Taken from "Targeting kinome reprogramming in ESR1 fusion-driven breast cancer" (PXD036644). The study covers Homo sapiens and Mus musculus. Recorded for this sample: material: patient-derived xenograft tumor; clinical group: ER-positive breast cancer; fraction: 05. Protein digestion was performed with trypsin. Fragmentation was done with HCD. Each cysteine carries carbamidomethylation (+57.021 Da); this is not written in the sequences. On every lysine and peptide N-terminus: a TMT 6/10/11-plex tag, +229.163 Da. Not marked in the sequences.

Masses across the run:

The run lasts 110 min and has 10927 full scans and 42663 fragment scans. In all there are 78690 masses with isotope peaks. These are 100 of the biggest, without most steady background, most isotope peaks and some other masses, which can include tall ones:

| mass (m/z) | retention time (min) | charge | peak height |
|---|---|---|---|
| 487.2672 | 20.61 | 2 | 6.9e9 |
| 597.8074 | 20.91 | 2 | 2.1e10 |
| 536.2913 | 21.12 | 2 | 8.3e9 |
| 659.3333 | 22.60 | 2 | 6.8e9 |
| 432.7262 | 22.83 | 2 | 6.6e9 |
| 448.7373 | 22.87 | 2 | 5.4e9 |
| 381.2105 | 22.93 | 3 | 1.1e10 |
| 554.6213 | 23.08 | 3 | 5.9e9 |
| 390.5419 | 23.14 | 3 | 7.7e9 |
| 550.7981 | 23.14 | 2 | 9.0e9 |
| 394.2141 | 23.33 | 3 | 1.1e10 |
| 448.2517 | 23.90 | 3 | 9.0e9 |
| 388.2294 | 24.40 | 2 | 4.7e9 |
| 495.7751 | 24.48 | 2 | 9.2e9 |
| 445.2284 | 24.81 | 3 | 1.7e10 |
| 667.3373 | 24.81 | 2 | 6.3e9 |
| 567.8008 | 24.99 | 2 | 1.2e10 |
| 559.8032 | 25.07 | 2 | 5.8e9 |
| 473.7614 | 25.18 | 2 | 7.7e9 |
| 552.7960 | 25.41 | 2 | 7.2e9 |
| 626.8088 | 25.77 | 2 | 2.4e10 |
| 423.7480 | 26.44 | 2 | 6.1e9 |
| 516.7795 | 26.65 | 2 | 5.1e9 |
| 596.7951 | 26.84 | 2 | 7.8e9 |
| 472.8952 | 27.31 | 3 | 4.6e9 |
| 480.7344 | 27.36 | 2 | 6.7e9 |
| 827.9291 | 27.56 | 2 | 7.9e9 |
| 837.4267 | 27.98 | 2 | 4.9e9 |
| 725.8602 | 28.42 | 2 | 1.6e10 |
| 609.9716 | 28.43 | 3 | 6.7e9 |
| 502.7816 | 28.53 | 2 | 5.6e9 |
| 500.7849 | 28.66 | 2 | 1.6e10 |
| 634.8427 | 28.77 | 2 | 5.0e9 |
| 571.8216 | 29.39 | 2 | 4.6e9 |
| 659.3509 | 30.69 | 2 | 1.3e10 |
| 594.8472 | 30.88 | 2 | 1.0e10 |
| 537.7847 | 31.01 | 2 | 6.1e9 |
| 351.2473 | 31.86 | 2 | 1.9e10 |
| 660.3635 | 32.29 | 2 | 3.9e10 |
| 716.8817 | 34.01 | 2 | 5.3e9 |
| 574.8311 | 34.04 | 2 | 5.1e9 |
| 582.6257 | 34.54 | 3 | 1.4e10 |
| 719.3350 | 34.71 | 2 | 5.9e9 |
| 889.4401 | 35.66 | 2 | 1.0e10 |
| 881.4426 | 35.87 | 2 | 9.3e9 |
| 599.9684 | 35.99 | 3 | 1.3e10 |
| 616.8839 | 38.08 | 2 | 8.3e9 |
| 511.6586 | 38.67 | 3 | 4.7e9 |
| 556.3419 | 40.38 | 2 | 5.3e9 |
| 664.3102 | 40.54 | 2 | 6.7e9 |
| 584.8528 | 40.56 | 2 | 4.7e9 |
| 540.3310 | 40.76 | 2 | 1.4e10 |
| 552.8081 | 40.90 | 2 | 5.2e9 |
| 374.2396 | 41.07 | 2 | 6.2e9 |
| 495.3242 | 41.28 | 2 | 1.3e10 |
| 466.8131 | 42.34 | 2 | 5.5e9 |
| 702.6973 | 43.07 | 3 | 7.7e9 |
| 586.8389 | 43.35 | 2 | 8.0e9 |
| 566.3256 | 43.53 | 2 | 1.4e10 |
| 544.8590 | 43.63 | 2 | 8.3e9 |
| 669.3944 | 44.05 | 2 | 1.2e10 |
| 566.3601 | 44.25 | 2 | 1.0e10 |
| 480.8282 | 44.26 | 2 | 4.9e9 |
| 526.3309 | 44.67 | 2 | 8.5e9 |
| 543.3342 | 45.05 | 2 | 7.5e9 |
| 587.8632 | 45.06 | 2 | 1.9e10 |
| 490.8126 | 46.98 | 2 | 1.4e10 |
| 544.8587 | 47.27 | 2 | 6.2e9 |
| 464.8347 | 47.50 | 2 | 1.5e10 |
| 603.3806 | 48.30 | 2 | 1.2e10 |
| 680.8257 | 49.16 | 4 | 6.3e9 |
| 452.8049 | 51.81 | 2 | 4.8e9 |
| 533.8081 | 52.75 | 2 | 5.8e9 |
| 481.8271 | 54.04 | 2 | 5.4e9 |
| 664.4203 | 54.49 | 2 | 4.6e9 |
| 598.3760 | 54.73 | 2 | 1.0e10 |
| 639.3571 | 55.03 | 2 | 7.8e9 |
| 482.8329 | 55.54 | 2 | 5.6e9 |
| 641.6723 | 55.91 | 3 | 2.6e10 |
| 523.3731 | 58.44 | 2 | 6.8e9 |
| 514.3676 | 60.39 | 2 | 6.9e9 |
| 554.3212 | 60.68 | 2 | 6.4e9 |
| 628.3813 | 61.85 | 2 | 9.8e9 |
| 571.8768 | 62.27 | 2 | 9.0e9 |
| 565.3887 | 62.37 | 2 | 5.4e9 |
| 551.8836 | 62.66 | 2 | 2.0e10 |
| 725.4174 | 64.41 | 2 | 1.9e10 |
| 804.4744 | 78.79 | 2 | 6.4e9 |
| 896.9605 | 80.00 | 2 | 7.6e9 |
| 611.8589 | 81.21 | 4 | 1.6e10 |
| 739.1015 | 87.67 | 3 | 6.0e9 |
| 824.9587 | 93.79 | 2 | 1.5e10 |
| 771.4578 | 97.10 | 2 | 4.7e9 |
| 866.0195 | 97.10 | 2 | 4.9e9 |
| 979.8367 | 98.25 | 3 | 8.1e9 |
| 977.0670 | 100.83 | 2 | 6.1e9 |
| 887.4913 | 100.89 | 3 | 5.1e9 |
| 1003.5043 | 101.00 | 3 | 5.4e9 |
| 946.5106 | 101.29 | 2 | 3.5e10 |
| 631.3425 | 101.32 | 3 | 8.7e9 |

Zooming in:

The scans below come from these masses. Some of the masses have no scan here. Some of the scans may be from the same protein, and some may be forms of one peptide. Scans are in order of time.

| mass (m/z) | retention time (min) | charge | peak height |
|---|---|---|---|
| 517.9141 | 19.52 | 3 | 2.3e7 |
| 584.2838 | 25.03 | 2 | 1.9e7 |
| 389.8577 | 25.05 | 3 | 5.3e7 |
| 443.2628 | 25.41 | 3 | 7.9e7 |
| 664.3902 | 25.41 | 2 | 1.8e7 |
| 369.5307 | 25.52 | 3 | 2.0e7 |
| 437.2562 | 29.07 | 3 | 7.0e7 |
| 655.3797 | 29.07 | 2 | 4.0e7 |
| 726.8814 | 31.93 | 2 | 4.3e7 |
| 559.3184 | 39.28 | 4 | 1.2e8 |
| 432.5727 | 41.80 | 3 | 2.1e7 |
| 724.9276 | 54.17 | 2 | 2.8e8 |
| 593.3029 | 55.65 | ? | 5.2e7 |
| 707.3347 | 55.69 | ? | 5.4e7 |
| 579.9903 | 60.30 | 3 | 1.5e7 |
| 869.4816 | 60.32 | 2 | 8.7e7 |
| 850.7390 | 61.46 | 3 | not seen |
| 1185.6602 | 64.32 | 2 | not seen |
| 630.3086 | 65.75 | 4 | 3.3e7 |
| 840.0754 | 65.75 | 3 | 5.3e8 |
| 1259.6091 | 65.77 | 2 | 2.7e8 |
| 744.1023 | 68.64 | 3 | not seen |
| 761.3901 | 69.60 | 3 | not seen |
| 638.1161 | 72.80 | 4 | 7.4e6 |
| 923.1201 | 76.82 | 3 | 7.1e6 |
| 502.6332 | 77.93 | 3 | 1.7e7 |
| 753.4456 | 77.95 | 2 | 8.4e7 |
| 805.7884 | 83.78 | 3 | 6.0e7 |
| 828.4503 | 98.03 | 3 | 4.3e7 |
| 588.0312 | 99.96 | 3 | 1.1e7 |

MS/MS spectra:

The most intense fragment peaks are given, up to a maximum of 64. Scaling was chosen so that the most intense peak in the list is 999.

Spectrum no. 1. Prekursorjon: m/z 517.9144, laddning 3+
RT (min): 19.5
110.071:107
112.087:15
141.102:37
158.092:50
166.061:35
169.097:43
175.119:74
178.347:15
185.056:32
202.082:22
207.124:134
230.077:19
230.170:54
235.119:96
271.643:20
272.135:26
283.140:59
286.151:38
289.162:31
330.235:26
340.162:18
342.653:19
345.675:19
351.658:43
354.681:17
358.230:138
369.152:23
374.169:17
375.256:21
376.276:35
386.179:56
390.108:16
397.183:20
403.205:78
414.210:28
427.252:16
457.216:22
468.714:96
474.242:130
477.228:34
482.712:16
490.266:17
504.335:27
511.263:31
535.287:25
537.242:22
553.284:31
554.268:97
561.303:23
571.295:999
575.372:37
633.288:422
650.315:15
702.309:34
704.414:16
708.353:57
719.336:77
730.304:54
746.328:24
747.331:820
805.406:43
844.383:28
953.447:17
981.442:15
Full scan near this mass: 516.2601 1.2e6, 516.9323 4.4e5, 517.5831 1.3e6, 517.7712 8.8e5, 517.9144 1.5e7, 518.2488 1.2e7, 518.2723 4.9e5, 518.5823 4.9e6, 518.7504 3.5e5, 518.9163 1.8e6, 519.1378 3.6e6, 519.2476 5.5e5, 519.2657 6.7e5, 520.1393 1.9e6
Suggested sequence: QCDNPHPANGGR - confident
Protein: A disintegrin and metalloproteinase with thrombospondin motifs 2 (ADAMTS2, O95450)
Ion assignments:
110.071 immonium H
112.087 immonium R-NH3
141.102 int(PA-CO)
158.092 y1-NH3
169.097 int(PA)
175.119 y1
202.082 int(DN-CO)
207.124 int(PH-CO)
230.077 int(DN)
230.170 whole tag
235.119 int(PH)
272.135 y3-NH3
283.140 int(PAN)
286.151 y6 2+
289.162 y3
330.235 a1
340.162 int(PANG)
354.681 y7 2+
358.230 b1
386.179 y4-NH3
390.108 int(CDN)
397.183 int(PANGG)
403.205 y4
457.216 y5-NH3
474.242 y5
482.712 b6-NH3 2+
490.266 a2
554.268 y6-NH3
571.295 y6
633.288 b3
708.353 y7
719.336 a4
730.304 b4-NH3
747.331 b4
805.406 y8
844.383 b5
953.447 a6
981.442 b6

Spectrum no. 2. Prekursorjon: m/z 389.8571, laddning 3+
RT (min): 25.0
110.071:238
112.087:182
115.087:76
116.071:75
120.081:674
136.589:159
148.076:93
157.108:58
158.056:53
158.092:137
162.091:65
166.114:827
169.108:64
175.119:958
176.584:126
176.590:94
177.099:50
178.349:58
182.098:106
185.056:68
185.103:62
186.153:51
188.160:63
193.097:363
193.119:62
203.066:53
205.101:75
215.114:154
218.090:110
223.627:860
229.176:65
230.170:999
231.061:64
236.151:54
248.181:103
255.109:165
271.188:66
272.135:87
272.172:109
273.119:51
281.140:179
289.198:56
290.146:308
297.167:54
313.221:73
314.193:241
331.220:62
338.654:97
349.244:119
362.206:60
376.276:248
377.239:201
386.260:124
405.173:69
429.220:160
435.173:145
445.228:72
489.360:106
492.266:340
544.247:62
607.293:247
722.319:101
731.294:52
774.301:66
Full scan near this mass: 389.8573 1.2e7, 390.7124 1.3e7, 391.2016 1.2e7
Suggested sequence: FDDDDRR - confident
Protein: Lupus La protein homolog (Ssb, P32067, Mus musculus)
Ion assignments:
112.087 immonium R-NH3
120.081 immonium F
157.108 y1-H2O
158.092 y1-NH3
166.114 y2 2+
175.119 y1
203.066 int(DD-CO)
215.114 y3-NH3 2+
223.627 y3 2+
230.170 whole tag
231.061 int(DD)
272.135 y4-H2O 2+
281.140 y4 2+
314.193 y2-NH3
331.220 y2
338.654 y5 2+
349.244 a1
377.239 b1
429.220 y3-NH3
492.266 b2
544.247 y4-NH3
607.293 b3
722.319 b4
774.301 y6-NH3

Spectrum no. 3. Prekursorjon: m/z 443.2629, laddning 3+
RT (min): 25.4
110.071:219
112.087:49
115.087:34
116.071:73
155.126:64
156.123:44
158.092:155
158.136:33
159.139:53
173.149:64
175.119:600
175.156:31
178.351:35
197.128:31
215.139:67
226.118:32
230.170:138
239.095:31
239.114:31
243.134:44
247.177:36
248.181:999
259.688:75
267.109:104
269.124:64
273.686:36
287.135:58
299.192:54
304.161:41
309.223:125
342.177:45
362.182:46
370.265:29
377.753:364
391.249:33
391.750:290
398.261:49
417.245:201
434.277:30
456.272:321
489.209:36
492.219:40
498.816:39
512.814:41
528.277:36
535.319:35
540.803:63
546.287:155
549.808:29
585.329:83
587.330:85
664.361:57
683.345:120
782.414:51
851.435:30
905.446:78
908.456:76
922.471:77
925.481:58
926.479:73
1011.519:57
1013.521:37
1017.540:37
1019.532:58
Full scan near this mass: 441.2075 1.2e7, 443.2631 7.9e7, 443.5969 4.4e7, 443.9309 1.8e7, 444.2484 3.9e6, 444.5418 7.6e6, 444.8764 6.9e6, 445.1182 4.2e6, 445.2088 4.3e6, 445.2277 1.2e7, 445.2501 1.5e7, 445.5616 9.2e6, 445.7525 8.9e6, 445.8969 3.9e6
Suggested sequence: TGAIIPELER - probable
Protein: 5'-nucleotidase domain-containing protein 2 (NT5DC2, Q9H857)
Ion assignments:
112.087 immonium R-NH3
158.092 y1-NH3
175.119 y1
230.170 whole tag
287.135 y2-NH3
304.161 y2
417.245 y3
528.277 y4-H2O
546.287 y4

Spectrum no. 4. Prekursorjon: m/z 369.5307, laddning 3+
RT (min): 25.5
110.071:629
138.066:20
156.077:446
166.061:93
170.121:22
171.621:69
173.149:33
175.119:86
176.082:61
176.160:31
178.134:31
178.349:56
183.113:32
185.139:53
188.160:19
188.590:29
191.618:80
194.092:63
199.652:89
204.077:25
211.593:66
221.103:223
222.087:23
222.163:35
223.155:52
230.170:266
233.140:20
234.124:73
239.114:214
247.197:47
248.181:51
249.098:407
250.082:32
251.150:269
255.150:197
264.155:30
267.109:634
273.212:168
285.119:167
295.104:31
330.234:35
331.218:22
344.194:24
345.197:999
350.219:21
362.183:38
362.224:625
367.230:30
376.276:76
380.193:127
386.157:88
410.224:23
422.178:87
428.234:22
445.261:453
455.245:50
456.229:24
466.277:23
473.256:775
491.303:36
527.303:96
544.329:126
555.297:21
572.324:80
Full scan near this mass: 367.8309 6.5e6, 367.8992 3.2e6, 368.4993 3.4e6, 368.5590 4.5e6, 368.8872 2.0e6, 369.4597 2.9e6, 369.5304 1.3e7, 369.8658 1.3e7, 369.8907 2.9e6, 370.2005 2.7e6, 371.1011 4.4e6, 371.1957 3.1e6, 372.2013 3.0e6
Suggested sequence: DQVLHEH - probable
Protein: GTPase-activating protein and VPS9 domain-containing protein 1 (GAPVD1, Q14C86)
Ion assignments:
110.071 immonium H
138.066 y1-H2O
156.077 y1
211.593 y3 2+
223.155 int(LH-CO)
230.170 whole tag
251.150 int(LH)
267.109 y2-H2O
285.119 y2
345.197 b1
350.219 int(VLH)
362.183 int(LHE-H2O)
380.193 int(LHE)
422.178 y3
445.261 a2
455.245 b2-H2O
456.229 b2-NH3
473.256 b2
544.329 a3
555.297 b3-NH3
572.324 b3

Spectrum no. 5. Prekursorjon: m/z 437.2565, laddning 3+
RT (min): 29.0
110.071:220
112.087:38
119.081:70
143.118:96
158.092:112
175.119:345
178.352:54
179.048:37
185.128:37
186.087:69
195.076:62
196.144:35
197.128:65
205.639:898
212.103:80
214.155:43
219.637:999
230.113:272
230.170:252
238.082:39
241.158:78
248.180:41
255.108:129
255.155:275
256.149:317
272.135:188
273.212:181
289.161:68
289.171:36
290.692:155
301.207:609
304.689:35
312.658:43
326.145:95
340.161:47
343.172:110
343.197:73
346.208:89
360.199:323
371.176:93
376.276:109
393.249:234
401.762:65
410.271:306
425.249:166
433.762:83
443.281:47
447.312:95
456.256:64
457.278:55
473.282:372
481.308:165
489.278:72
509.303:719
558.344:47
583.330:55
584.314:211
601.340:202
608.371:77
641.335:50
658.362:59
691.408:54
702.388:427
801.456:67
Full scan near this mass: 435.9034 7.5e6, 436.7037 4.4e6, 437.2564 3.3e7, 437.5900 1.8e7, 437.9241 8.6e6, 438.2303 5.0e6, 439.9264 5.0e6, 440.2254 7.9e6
Suggested sequence: AHAVTQLANR - confident
Protein: T-complex protein 1 subunit beta (CCT2, P78371)
Ion assignments:
110.071 immonium H
112.087 immonium R-NH3
158.092 y1-NH3
175.119 y1
185.128 int(LA)
186.087 int(AN)
212.103 int(TQ-H2O)
219.637 b2 2+
230.113 int(TQ)
230.170 whole tag
255.155 b3 2+
272.135 y2-NH3
273.212 a1
289.161 y2
301.207 b1
304.689 b4 2+
343.172 y3-NH3
343.197 int(TQL)
346.208 b5-H2O 2+
360.199 y3
410.271 a2
456.256 y4-NH3
473.282 y4
481.308 a3
509.303 b3
584.314 y5-NH3
601.340 y5
608.371 b4
691.408 b5-H2O
702.388 y6
801.456 y7

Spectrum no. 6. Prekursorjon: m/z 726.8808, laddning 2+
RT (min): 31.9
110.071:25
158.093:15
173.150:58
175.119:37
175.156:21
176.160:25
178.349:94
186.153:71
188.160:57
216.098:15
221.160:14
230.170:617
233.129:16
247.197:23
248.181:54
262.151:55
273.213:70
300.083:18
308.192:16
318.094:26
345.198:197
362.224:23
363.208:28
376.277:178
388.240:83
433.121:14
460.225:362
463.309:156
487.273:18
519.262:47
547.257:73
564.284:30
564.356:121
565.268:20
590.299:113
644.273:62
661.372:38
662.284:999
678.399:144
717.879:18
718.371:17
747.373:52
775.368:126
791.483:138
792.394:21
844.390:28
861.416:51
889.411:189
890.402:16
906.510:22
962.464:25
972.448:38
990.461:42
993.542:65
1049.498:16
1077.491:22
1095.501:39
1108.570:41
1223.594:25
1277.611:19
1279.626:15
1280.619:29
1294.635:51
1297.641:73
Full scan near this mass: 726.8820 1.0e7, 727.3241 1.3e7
Suggested sequence: DDSDINTSK - confident
Protein: SH3 and PX domain-containing protein 2A (SH3PXD2A, Q5TCZ1)
Ion assignments:
216.098 int(NT)
230.170 whole tag
300.083 int(DSD-H2O)
318.094 int(DSD)
345.198 b1
376.277 y1
460.225 b2
463.309 y2
519.262 a3
547.257 b3
564.356 y3
644.273 b4-H2O
661.372 y4-NH3
662.284 b4
678.399 y4
717.879 prec-H2O 2+
718.371 prec-NH3 2+
747.373 a5
775.368 b5
791.483 y5
861.416 a6
889.411 b6
906.510 y6
962.464 a7
972.448 b7-H2O
990.461 b7
993.542 y7
1049.498 a8
1077.491 b8
1108.570 y8

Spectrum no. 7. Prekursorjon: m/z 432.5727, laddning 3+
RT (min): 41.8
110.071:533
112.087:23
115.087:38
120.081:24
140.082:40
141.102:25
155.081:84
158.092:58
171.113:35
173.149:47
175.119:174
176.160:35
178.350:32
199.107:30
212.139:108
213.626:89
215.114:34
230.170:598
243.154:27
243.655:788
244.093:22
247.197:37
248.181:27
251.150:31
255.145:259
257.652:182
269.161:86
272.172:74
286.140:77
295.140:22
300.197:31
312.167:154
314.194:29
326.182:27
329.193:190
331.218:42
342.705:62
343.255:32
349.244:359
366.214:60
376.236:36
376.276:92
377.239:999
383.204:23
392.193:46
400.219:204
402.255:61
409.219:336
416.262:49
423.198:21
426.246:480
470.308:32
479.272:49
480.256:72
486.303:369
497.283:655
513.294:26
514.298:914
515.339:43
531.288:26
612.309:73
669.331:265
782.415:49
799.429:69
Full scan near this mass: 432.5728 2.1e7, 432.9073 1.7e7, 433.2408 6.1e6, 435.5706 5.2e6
Suggested sequence: FHLGDAPGPR - confident
Protein: Zinc finger protein 444 (ZNF444, Q8N0Y2)
Ion assignments:
110.071 immonium H
112.087 immonium R-NH3
120.081 immonium F
155.081 int(PG)
158.092 y1-NH3
171.113 int(LG)
175.119 y1
213.626 y4 2+
230.170 whole tag
244.093 int(GDA)
251.150 int(HL)
255.145 y2-NH3
257.652 b2 2+
272.172 y2
286.140 int(LGD)
312.167 y3-NH3
314.194 b3 2+
329.193 y3
342.705 b4 2+
349.244 a1
377.239 b1
400.219 b5 2+
409.219 y4-NH3
423.198 int(HLGD)
426.246 y4
480.256 y5-NH3
486.303 a2
497.283 y5
514.298 b2
612.309 y6
669.331 y7
782.415 y8
799.429 b5

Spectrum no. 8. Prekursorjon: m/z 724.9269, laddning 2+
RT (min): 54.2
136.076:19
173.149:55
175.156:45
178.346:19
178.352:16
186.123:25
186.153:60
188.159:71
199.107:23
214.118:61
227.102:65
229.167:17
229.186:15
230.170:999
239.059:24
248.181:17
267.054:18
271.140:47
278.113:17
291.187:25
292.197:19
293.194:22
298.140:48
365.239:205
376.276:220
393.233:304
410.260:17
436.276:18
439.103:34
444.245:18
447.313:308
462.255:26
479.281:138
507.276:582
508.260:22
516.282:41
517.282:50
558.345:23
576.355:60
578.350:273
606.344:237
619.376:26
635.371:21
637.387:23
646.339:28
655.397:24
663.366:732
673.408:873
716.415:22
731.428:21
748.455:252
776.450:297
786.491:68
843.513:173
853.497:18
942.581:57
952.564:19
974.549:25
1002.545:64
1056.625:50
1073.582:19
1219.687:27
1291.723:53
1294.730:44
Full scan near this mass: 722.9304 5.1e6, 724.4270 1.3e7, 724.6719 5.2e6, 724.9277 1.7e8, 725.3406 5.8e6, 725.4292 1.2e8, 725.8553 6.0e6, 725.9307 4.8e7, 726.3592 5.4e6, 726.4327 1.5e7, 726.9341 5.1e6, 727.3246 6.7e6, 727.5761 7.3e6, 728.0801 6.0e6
Suggested sequence: YNVGLPEAK - confident
Protein: Integrin alpha-2 (ITGA2, P17301)
Ion assignments:
136.076 immonium Y
186.123 int(NV-CO)
199.107 int(PE-CO)
214.118 int(NV)
227.102 int(PE)
230.170 whole tag
271.140 int(NVG)
298.140 int(PEA)
365.239 a1
376.276 y1
393.233 b1
447.313 y2
479.281 a2
507.276 b2
558.345 y3-H2O
576.355 y3
578.350 a3
606.344 b3
635.371 a4
646.339 b4-NH3
655.397 y4-H2O
663.366 b4
673.408 y4
716.415 prec-NH3 2+
748.455 a5
776.450 b5
786.491 y5
843.513 y6
942.581 y7
974.549 a7
1002.545 b7
1056.625 y8
1073.582 b8

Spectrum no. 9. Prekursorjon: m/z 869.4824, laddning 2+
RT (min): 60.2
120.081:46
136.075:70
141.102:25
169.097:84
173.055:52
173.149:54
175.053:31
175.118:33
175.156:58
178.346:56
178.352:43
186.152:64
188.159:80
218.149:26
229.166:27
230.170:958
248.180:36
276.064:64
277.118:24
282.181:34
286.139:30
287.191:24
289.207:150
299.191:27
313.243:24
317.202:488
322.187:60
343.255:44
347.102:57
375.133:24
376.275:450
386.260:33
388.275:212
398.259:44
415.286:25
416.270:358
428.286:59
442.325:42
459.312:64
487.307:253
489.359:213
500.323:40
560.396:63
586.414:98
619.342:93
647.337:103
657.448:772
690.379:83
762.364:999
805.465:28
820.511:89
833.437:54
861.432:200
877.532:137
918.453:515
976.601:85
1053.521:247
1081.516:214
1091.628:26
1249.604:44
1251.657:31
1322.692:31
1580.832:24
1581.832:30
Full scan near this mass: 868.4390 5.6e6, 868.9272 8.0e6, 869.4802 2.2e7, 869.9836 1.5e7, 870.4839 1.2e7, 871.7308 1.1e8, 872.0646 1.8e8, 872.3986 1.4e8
Suggested sequence: SVACDVGYPALK - confident
Protein: Integrin alpha-2 (ITGA2, P17301)
Ion assignments:
136.075 immonium Y
141.102 int(PA-CO)
169.097 int(PA)
230.170 whole tag
276.064 int(CD)
282.181 int(PAL)
289.207 a1
317.202 b1
347.102 int(ACD)
375.133 int(CDV)
376.275 y1
388.275 a2
398.259 b2-H2O
416.270 b2
459.312 a3
487.307 b3
489.359 y2
560.396 y3
619.342 a4
647.337 b4
657.448 y4
762.364 b5
820.511 y5
833.437 a6
861.432 b6
877.532 y6
918.453 b7
976.601 y7
1053.521 a8
1081.516 b8
1091.628 y8
1249.604 b10
1251.657 y9
1322.692 y10

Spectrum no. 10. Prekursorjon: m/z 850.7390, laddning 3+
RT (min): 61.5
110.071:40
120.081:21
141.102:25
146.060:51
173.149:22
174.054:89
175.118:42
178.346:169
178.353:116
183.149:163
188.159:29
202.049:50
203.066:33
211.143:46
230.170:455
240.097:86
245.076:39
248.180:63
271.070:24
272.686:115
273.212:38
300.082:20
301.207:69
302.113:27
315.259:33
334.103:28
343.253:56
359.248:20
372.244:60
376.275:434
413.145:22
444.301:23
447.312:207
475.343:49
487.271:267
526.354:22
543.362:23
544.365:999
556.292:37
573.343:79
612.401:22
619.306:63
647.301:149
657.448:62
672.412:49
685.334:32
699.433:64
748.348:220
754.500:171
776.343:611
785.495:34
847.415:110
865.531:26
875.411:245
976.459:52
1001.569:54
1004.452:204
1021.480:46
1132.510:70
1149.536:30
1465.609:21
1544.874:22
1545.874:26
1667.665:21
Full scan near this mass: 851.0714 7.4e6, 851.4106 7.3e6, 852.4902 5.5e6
Suggested sequence: AADCEVEQW[+31.9898]DSDEPIPAK - probable
Protein: Glyoxylate reductase/hydroxypyruvate reductase (GRHPR, Q9UBQ7)
Ion assignments:
183.149 int(PI-CO)
203.066 int(DS)
211.143 int(PI)
230.170 whole tag
245.076 int(DE)
272.686 y3 2+
273.212 a1
301.207 b1
334.103 int(W[+31.9898]D)
359.248 y1-NH3
372.244 b2
376.275 y1
447.312 y2
487.271 b3
526.354 y3-H2O
544.365 y3
619.306 a4
647.301 b4
657.448 y4
748.348 a5
754.500 y5
776.343 b5
847.415 a6
865.531 y6-H2O
875.411 b6
976.459 a7
1004.452 b7
1132.510 b8
1465.609 b10
1667.665 b12

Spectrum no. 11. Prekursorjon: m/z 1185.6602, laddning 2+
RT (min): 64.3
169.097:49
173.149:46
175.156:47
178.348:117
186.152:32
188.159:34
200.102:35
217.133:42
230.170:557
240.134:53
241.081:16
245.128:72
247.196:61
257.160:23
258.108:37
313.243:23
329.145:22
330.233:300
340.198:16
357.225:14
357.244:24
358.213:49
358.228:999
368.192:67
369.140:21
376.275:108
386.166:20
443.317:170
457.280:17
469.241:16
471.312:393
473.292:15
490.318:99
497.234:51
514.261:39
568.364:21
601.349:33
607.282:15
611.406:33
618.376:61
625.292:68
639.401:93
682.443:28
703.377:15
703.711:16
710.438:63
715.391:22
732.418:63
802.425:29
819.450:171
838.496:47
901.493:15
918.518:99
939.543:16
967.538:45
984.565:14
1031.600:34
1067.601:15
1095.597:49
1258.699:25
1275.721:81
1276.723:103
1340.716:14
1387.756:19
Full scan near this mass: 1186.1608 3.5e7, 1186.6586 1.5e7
Suggested sequence: QIPAAQEQPFIVSNQNK - confident
Protein: Integrin alpha-2 (ITGA2, P17301)
Ion assignments:
169.097 int(PA)
200.102 int(AQ)
217.133 int(PF-CO)
230.170 whole tag
240.134 int(PAA)
245.128 int(PF)
258.108 int(QE)
329.145 int(AQE)
330.233 a1
358.213 int(PFI)
358.228 b1
368.192 int(PAAQ)
376.275 y1
386.166 int(QEQ)
443.317 a2
457.280 int(PFIV)
471.312 b2
473.292 y2-NH3
490.318 y2
497.234 int(PAAQE)
568.364 b3
601.349 y3-NH3
611.406 a4
618.376 y3
625.292 int(PAAQEQ)
639.401 b4
682.443 a5
710.438 b5
715.391 y4-NH3
732.418 y4
802.425 y5-NH3
819.450 y5
838.496 b6
901.493 y6-NH3
918.518 y6
939.543 a7
967.538 b7
1031.600 y7
1067.601 a8
1095.597 b8
1258.699 y9-NH3
1275.721 y9
1276.723 y9 isotope

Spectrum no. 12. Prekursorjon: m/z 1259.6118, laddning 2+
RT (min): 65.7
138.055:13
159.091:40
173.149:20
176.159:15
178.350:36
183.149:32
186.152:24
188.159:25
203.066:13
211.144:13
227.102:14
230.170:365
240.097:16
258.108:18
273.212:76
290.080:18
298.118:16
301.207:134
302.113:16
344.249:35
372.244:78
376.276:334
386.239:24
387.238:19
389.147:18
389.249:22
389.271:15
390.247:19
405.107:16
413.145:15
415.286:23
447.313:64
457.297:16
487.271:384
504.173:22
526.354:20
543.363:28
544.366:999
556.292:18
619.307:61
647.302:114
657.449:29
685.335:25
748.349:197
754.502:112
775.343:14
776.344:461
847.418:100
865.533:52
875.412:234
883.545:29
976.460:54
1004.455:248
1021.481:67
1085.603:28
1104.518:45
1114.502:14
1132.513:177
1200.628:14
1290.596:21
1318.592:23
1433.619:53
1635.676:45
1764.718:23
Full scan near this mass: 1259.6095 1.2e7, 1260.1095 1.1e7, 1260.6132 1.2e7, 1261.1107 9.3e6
Compared with scan 10, this peptide measures about 31.99 Da lighter. Recurring here: scan 10's b6, b7, b8, y1, y2, y3, y4 and y5. Shifted by that mass: that scan's b10 to 1433.619, b12 to 1635.676.
Suggested sequence: AADCEVEQWDSDEPIPAK - confident
Protein: Glyoxylate reductase/hydroxypyruvate reductase (GRHPR, Q9UBQ7)
Ion assignments:
159.091 immonium W
183.149 int(PI-CO)
203.066 int(DS)
211.144 int(PI)
227.102 int(EP)
230.170 whole tag
240.097 int(EQ-H2O)
258.108 int(EQ)
273.212 a1
290.080 int(CE)
301.207 b1
302.113 int(WD)
344.249 a2
372.244 b2
376.276 y1
389.147 int(CEV)
405.107 int(DCE)
447.313 y2
487.271 b3
504.173 int(DCEV)
526.354 y3-H2O
544.366 y3
619.307 a4
647.302 b4
657.449 y4
748.349 a5
754.502 y5
776.344 b5
847.418 a6
865.533 y6-H2O
875.412 b6
883.545 y6
976.460 a7
1004.455 b7
1085.603 y8
1104.518 a8
1114.502 b8-H2O
1132.513 b8
1200.628 y9
1290.596 a9
1318.592 b9
1433.619 b10
1635.676 b12
1764.718 b13

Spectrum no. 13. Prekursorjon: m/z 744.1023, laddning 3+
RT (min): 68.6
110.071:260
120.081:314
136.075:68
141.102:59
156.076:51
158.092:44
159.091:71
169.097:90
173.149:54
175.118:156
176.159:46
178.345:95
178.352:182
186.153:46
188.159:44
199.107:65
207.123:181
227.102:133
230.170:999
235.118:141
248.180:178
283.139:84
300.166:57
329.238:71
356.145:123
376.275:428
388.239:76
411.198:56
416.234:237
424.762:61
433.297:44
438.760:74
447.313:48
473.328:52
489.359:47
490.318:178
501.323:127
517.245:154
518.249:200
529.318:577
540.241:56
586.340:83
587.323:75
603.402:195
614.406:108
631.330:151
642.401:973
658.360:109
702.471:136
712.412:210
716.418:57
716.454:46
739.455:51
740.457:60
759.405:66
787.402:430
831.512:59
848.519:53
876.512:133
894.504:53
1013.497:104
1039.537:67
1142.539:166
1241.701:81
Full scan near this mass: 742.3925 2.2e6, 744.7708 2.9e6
Suggested sequence: GEIIPHIPANQEVLNK - confident
Protein: Adenylosuccinate synthetase isozyme 2 (ADSS2, P30520)
Ion assignments:
110.071 immonium H
230.170 whole tag
283.139 int(PAN)
376.275 y1
388.239 a2
411.198 int(PANQ)
416.234 b2
438.760 b6 2+
490.318 y2
501.323 a3
529.318 b3
540.241 int(PANQE)
603.402 y3
614.406 a4
642.401 b4
702.471 y4
739.455 b5
831.512 y5
848.519 a6
876.512 b6
1241.701 y9

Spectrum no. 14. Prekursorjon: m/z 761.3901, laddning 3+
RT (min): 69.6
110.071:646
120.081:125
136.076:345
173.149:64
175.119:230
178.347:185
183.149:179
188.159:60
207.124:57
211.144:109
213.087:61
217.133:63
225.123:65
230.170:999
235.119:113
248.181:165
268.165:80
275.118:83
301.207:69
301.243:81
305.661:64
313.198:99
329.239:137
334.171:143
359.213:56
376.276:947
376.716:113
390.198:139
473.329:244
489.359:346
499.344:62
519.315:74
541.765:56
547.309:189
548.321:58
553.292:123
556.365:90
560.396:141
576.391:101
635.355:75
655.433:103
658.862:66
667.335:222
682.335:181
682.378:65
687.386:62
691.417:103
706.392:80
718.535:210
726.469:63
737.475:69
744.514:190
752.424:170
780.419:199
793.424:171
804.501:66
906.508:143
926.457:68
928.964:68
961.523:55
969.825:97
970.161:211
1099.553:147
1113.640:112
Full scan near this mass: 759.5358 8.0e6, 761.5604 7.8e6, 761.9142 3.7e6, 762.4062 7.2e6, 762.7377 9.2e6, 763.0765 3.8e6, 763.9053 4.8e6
Suggested sequence: EHGEPFIQACM[+15.9949]TFLK - confident
Protein: CCR4-NOT transcription complex subunit 1 (Cnot1, Q6ZQ08, Mus musculus)
Ion assignments:
110.071 immonium H
120.081 immonium F
230.170 whole tag
359.213 b1
376.276 y1
390.198 b5 2+
489.359 y2
553.292 b3
682.335 b4
737.475 y4
926.457 b6

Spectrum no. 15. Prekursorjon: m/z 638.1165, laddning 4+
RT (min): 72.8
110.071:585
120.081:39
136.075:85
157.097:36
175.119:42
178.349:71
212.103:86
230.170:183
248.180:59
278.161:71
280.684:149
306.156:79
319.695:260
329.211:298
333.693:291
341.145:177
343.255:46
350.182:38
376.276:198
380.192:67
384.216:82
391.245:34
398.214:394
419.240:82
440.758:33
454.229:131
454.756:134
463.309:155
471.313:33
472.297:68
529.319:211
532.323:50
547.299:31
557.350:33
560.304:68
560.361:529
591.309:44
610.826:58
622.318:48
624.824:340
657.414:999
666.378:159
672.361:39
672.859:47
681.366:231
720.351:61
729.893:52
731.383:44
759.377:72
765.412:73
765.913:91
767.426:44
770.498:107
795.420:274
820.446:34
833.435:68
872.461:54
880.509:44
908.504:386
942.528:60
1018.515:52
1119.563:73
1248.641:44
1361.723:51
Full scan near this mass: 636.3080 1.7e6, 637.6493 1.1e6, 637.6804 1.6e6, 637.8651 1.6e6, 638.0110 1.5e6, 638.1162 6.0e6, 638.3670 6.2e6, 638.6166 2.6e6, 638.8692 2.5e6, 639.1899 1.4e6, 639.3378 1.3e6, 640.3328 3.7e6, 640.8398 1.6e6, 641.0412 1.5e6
Suggested sequence: LEGHELPNELPAHLLPPSK - confident
Protein: EH domain-containing protein 3 (EHD3, Q9NZN3)
Ion assignments:
110.071 immonium H
212.103 int(PN)
230.170 whole tag
280.684 y3 2+
306.156 int(PAH)
329.211 y4 2+
333.693 b4 2+
341.145 int(PNE)
343.255 b1
376.276 y1
380.192 int(HEL)
398.214 b5 2+
419.240 int(LPAH)
454.229 int(ELPN)
454.756 b6 2+
463.309 y2
472.297 b2
529.319 b3
532.323 int(PAHLL)
560.304 b8 2+
560.361 y3
622.318 int(PNELPA)
624.824 b9 2+
657.414 y4
666.378 b4
672.361 b10-H2O 2+
672.859 b10-NH3 2+
681.366 b10 2+
729.893 b11 2+
765.412 b12 2+
765.913 b12 2+ isotope
767.426 a5
770.498 y5
795.420 b5
880.509 a6
908.504 b6
1248.641 b9
1361.723 b10

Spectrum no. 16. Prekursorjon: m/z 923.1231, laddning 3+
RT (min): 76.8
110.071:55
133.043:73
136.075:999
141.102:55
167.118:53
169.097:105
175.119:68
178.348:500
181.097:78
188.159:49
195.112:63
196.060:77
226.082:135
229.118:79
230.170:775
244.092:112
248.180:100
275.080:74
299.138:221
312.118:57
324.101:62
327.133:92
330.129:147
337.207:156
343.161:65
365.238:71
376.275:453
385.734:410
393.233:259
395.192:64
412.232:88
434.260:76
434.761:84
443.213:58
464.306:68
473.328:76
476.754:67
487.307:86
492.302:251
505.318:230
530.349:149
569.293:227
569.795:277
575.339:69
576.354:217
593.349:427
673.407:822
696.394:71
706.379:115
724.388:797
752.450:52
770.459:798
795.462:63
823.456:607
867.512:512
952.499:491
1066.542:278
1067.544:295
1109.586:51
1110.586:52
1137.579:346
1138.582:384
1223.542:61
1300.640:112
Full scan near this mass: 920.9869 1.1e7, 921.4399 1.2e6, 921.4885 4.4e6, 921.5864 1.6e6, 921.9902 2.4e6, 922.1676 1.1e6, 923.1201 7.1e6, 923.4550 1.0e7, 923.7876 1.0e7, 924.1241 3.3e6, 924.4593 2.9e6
Suggested sequence: YVTMVENAYYYCNPPPAEK - confident
Protein: Regulator of nonsense transcripts 2 (UPF2, Q9HAU5)
Ion assignments:
133.043 immonium C(cam)
136.075 immonium Y
141.102 int(PA-CO)
167.118 int(PP-CO)
169.097 int(PA)
195.112 int(PP)
226.082 int(EN-H2O)
229.118 int(VE)
230.170 whole tag
244.092 int(EN)
275.080 int(CN)
299.138 int(YY-CO)
324.101 int(YC)
327.133 int(YY)
337.207 y4 2+
343.161 int(VEN)
365.238 a1
376.275 y1
385.734 y5 2+
393.233 b1
395.192 int(PPAE)
434.260 y6 2+
464.306 a2
487.307 y2-H2O
492.302 b2
505.318 y2
575.339 b3-H2O
576.354 y3
593.349 b3
673.407 y4
696.394 a4
706.379 b4-H2O
724.388 b4
752.450 y5-H2O
770.459 y5
795.462 a5
823.456 b5
867.512 y6
952.499 b6
1066.542 b7
1067.544 b7 isotope
1109.586 a8
1110.586 a8 isotope
1137.579 b8
1138.582 b8 isotope
1300.640 b9

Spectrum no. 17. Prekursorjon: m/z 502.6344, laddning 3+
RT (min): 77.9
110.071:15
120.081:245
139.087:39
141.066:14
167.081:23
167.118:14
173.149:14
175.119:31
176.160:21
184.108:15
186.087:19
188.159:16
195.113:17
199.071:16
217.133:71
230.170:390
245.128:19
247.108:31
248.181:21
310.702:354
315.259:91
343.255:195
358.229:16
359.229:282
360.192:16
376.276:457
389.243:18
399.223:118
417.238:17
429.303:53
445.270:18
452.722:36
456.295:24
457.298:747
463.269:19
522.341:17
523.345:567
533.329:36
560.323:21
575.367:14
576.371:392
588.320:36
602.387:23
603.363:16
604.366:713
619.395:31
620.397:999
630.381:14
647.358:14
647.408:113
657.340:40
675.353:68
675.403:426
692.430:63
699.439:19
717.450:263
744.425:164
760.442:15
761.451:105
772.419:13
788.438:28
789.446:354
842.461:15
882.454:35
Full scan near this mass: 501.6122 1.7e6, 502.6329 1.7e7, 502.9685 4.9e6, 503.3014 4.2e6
Suggested sequence: LNFANPPFK - confident
Protein: Dual specificity mitogen-activated protein kinase kinase 4 (MAP2K4, P45985)
Ion assignments:
120.081 immonium F
167.118 int(PP-CO)
186.087 int(AN)
195.113 int(PP)
217.133 int(PF-CO)
230.170 whole tag
245.128 int(PF)
310.702 y3 2+
315.259 a1
343.255 b1
359.229 y4 2+
376.276 y1
429.303 a2
457.298 b2
523.345 y2
576.371 a3
602.387 y3-H2O
604.366 b3
620.397 y3
647.408 a4
675.403 b4
699.439 y4-H2O
717.450 y4
761.451 a5
772.419 b5-NH3
789.446 b5

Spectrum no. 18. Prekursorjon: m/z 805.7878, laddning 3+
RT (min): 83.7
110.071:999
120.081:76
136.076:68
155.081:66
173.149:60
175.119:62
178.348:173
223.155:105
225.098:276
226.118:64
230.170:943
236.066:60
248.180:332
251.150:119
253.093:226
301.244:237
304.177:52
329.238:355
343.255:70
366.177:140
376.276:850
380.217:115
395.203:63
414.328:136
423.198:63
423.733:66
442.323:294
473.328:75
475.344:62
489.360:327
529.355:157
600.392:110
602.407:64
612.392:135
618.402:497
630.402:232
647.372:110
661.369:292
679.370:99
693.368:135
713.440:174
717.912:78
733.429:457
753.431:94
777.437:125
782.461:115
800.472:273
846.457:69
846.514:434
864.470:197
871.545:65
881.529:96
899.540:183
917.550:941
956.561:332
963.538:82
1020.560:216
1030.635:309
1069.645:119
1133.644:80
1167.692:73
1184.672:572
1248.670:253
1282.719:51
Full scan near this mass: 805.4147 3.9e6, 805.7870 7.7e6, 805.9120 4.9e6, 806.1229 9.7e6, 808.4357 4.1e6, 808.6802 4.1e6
Suggested sequence: VISTM[+15.9949]SVGIDHLALDEIK - confident
Protein: Glyoxylate reductase/hydroxypyruvate reductase (GRHPR, Q9UBQ7)
Ion assignments:
110.071 immonium H
223.155 int(HL-CO)
225.098 int(DH-CO)
230.170 whole tag
251.150 int(HL)
253.093 int(DH)
301.244 a1
329.238 b1
366.177 int(IDH)
376.276 y1
414.328 a2
423.198 int(GIDH)
442.323 b2
489.360 y2
529.355 b3
600.392 y3-H2O
602.407 a4
612.392 b4-H2O
618.402 y3
630.402 b4
693.368 b11 2+
713.440 b5-CH4SO
717.912 y11-H2O 2+
733.429 y4
777.437 b5
800.472 b6-CH4SO
846.457 b6-H2O
846.514 y5
864.470 b6
899.540 y6-H2O
917.550 y6
956.561 b8-CH4SO
963.538 b7
1020.560 b8
1030.635 y7
1069.645 b9-CH4SO
1133.644 b9
1167.692 y8
1184.672 b10-CH4SO
1248.670 b10
1282.719 y9

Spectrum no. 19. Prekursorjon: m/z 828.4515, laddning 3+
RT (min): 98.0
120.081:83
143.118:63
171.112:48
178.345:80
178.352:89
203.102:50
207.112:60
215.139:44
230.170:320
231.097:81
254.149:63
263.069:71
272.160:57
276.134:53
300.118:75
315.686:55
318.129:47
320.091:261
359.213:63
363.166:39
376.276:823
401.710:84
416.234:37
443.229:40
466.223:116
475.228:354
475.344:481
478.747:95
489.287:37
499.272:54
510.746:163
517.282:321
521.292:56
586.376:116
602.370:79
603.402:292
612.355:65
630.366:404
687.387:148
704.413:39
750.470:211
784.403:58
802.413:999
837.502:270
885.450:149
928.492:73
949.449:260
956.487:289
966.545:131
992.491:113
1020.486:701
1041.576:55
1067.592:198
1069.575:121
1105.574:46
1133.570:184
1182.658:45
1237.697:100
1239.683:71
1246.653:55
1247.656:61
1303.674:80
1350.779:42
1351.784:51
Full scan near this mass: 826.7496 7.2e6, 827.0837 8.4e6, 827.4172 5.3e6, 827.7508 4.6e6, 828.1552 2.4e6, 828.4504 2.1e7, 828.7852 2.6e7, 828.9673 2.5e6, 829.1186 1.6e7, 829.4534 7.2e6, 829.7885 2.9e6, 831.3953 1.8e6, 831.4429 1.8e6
Suggested sequence: EGTIGDM[+15.9949]AILGITESFQVK - confident
Protein: T-complex protein 1 subunit beta (CCT2, P78371)
Ion assignments:
120.081 immonium F
143.118 int(IG-CO)
171.112 int(IG)
203.102 int(TE-CO)
215.139 int(TI)
230.170 whole tag
231.097 int(TE)
254.149 int(GTI-H2O)
263.069 int(DM[+15.9949])
272.160 int(GTI)
276.134 int(FQ)
300.118 int(TES-H2O)
318.129 int(TES)
320.091 int(GDM[+15.9949])
359.213 b1
363.166 int(SFQ)
376.276 y1
416.234 b2
475.344 y2
489.287 a3
499.272 b3-H2O
517.282 b3
586.376 y3-NH3
602.370 a4
603.402 y3
612.355 b4-H2O
630.366 b4
687.387 b5
750.470 y4
784.403 b6-H2O
802.413 b6
837.502 y5
885.450 b7-CH4SO
949.449 b7
956.487 b8-CH4SO
966.545 y6
992.491 a8
1020.486 b8
1067.592 y7
1069.575 b9-CH4SO
1105.574 a9
1133.570 b9
1182.658 b10-CH4SO
1237.697 y9
1239.683 b11-CH4SO
1246.653 b10
1247.656 b10 isotope
1303.674 b11
1350.779 y10
1351.784 y10 isotope

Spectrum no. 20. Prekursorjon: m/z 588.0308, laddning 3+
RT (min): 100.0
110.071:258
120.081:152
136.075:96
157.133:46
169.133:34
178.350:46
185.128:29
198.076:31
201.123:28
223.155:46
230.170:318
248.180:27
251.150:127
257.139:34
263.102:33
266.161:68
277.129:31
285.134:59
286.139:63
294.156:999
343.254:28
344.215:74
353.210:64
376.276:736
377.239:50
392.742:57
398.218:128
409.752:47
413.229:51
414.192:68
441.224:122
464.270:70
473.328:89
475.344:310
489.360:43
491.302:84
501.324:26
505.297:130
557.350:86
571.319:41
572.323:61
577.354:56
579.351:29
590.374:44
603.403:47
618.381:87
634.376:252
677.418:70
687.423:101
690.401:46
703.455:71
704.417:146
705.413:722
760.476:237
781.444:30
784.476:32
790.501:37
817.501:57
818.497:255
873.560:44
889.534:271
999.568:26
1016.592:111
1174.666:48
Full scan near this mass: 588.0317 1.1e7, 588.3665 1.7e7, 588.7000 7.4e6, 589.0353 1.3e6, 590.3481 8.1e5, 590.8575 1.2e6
Suggested sequence: SFIGAIAIGDLVK - confident
Protein: T-complex protein 1 subunit beta (CCT2, P78371)
Ion assignments:
120.081 immonium F
157.133 int(AI-CO)
185.128 int(AI)
230.170 whole tag
286.139 int(IGD)
376.276 y1
464.270 b2
475.344 y2
577.354 b3
634.376 b4
677.418 a5
703.455 y4
705.413 b5
760.476 y5
790.501 a6
818.497 b6
873.560 y6
889.534 b7
1174.666 b10

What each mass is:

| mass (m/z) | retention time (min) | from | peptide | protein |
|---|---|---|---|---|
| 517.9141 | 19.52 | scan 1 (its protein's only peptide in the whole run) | QCDNPHPANGGR | ADAMTS2 (rests on one peptide) |
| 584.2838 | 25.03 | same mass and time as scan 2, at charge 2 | FDDDDRR | Ssb |
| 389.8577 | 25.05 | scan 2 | FDDDDRR | Ssb |
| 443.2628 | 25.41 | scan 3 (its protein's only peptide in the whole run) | TGAIIPELER | NT5DC2 (rests on one peptide) |
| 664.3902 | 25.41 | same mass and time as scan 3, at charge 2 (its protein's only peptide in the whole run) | TGAIIPELER | NT5DC2 (rests on one peptide) |
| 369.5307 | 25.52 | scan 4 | DQVLHEH | GAPVD1 |
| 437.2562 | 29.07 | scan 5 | AHAVTQLANR | CCT2 |
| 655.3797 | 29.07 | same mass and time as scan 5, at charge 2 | AHAVTQLANR | CCT2 |
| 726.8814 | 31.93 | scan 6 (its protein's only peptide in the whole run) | DDSDINTSK | SH3PXD2A (rests on one peptide) |
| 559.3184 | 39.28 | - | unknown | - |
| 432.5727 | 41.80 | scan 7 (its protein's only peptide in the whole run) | FHLGDAPGPR | ZNF444 (rests on one peptide) |
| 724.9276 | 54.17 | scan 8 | YNVGLPEAK | ITGA2 |
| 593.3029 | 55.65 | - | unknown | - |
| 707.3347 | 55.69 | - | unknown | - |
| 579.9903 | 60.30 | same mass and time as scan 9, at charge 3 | SVACDVGYPALK | ITGA2 |
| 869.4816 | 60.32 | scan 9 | SVACDVGYPALK | ITGA2 |
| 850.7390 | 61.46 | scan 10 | AADCEVEQW[+31.9898]DSDEPIPAK | GRHPR |
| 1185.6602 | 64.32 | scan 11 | QIPAAQEQPFIVSNQNK | ITGA2 |
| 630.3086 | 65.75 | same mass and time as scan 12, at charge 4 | AADCEVEQWDSDEPIPAK | GRHPR |
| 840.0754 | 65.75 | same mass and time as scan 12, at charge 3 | AADCEVEQWDSDEPIPAK | GRHPR |
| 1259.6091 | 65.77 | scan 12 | AADCEVEQWDSDEPIPAK | GRHPR |
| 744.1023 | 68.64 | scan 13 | GEIIPHIPANQEVLNK | ADSS2 |
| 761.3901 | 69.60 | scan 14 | EHGEPFIQACM[+15.9949]TFLK | Cnot1 |
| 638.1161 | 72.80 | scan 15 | LEGHELPNELPAHLLPPSK | EHD3 |
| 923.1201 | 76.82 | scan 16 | YVTMVENAYYYCNPPPAEK | UPF2 |
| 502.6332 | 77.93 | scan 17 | LNFANPPFK | MAP2K4 |
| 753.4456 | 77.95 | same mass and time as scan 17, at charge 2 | LNFANPPFK | MAP2K4 |
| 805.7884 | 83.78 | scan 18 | VISTM[+15.9949]SVGIDHLALDEIK | GRHPR |
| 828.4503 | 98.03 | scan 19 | EGTIGDM[+15.9949]AILGITESFQVK | CCT2 |
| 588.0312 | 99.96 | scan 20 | SFIGAIAIGDLVK | CCT2 |

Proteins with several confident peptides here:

- Scans 5, 19 and 20: 3 peptides of T-complex protein 1 subunit beta (CCT2, P78371). These scans cover residues 28-40, 418-427 and 482-500 of its 535 residues.
- Scans 8, 9 and 11: 3 peptides of Integrin alpha-2 (ITGA2, P17301). These scans cover residues 30-38, 805-821 and 873-884 of its 1181 residues.
- Scans 10, 12 and 18: 2 peptides of Glyoxylate reductase/hydroxypyruvate reductase (GRHPR, Q9UBQ7). These scans cover residues 26-43 and 77-94 of its 328 residues.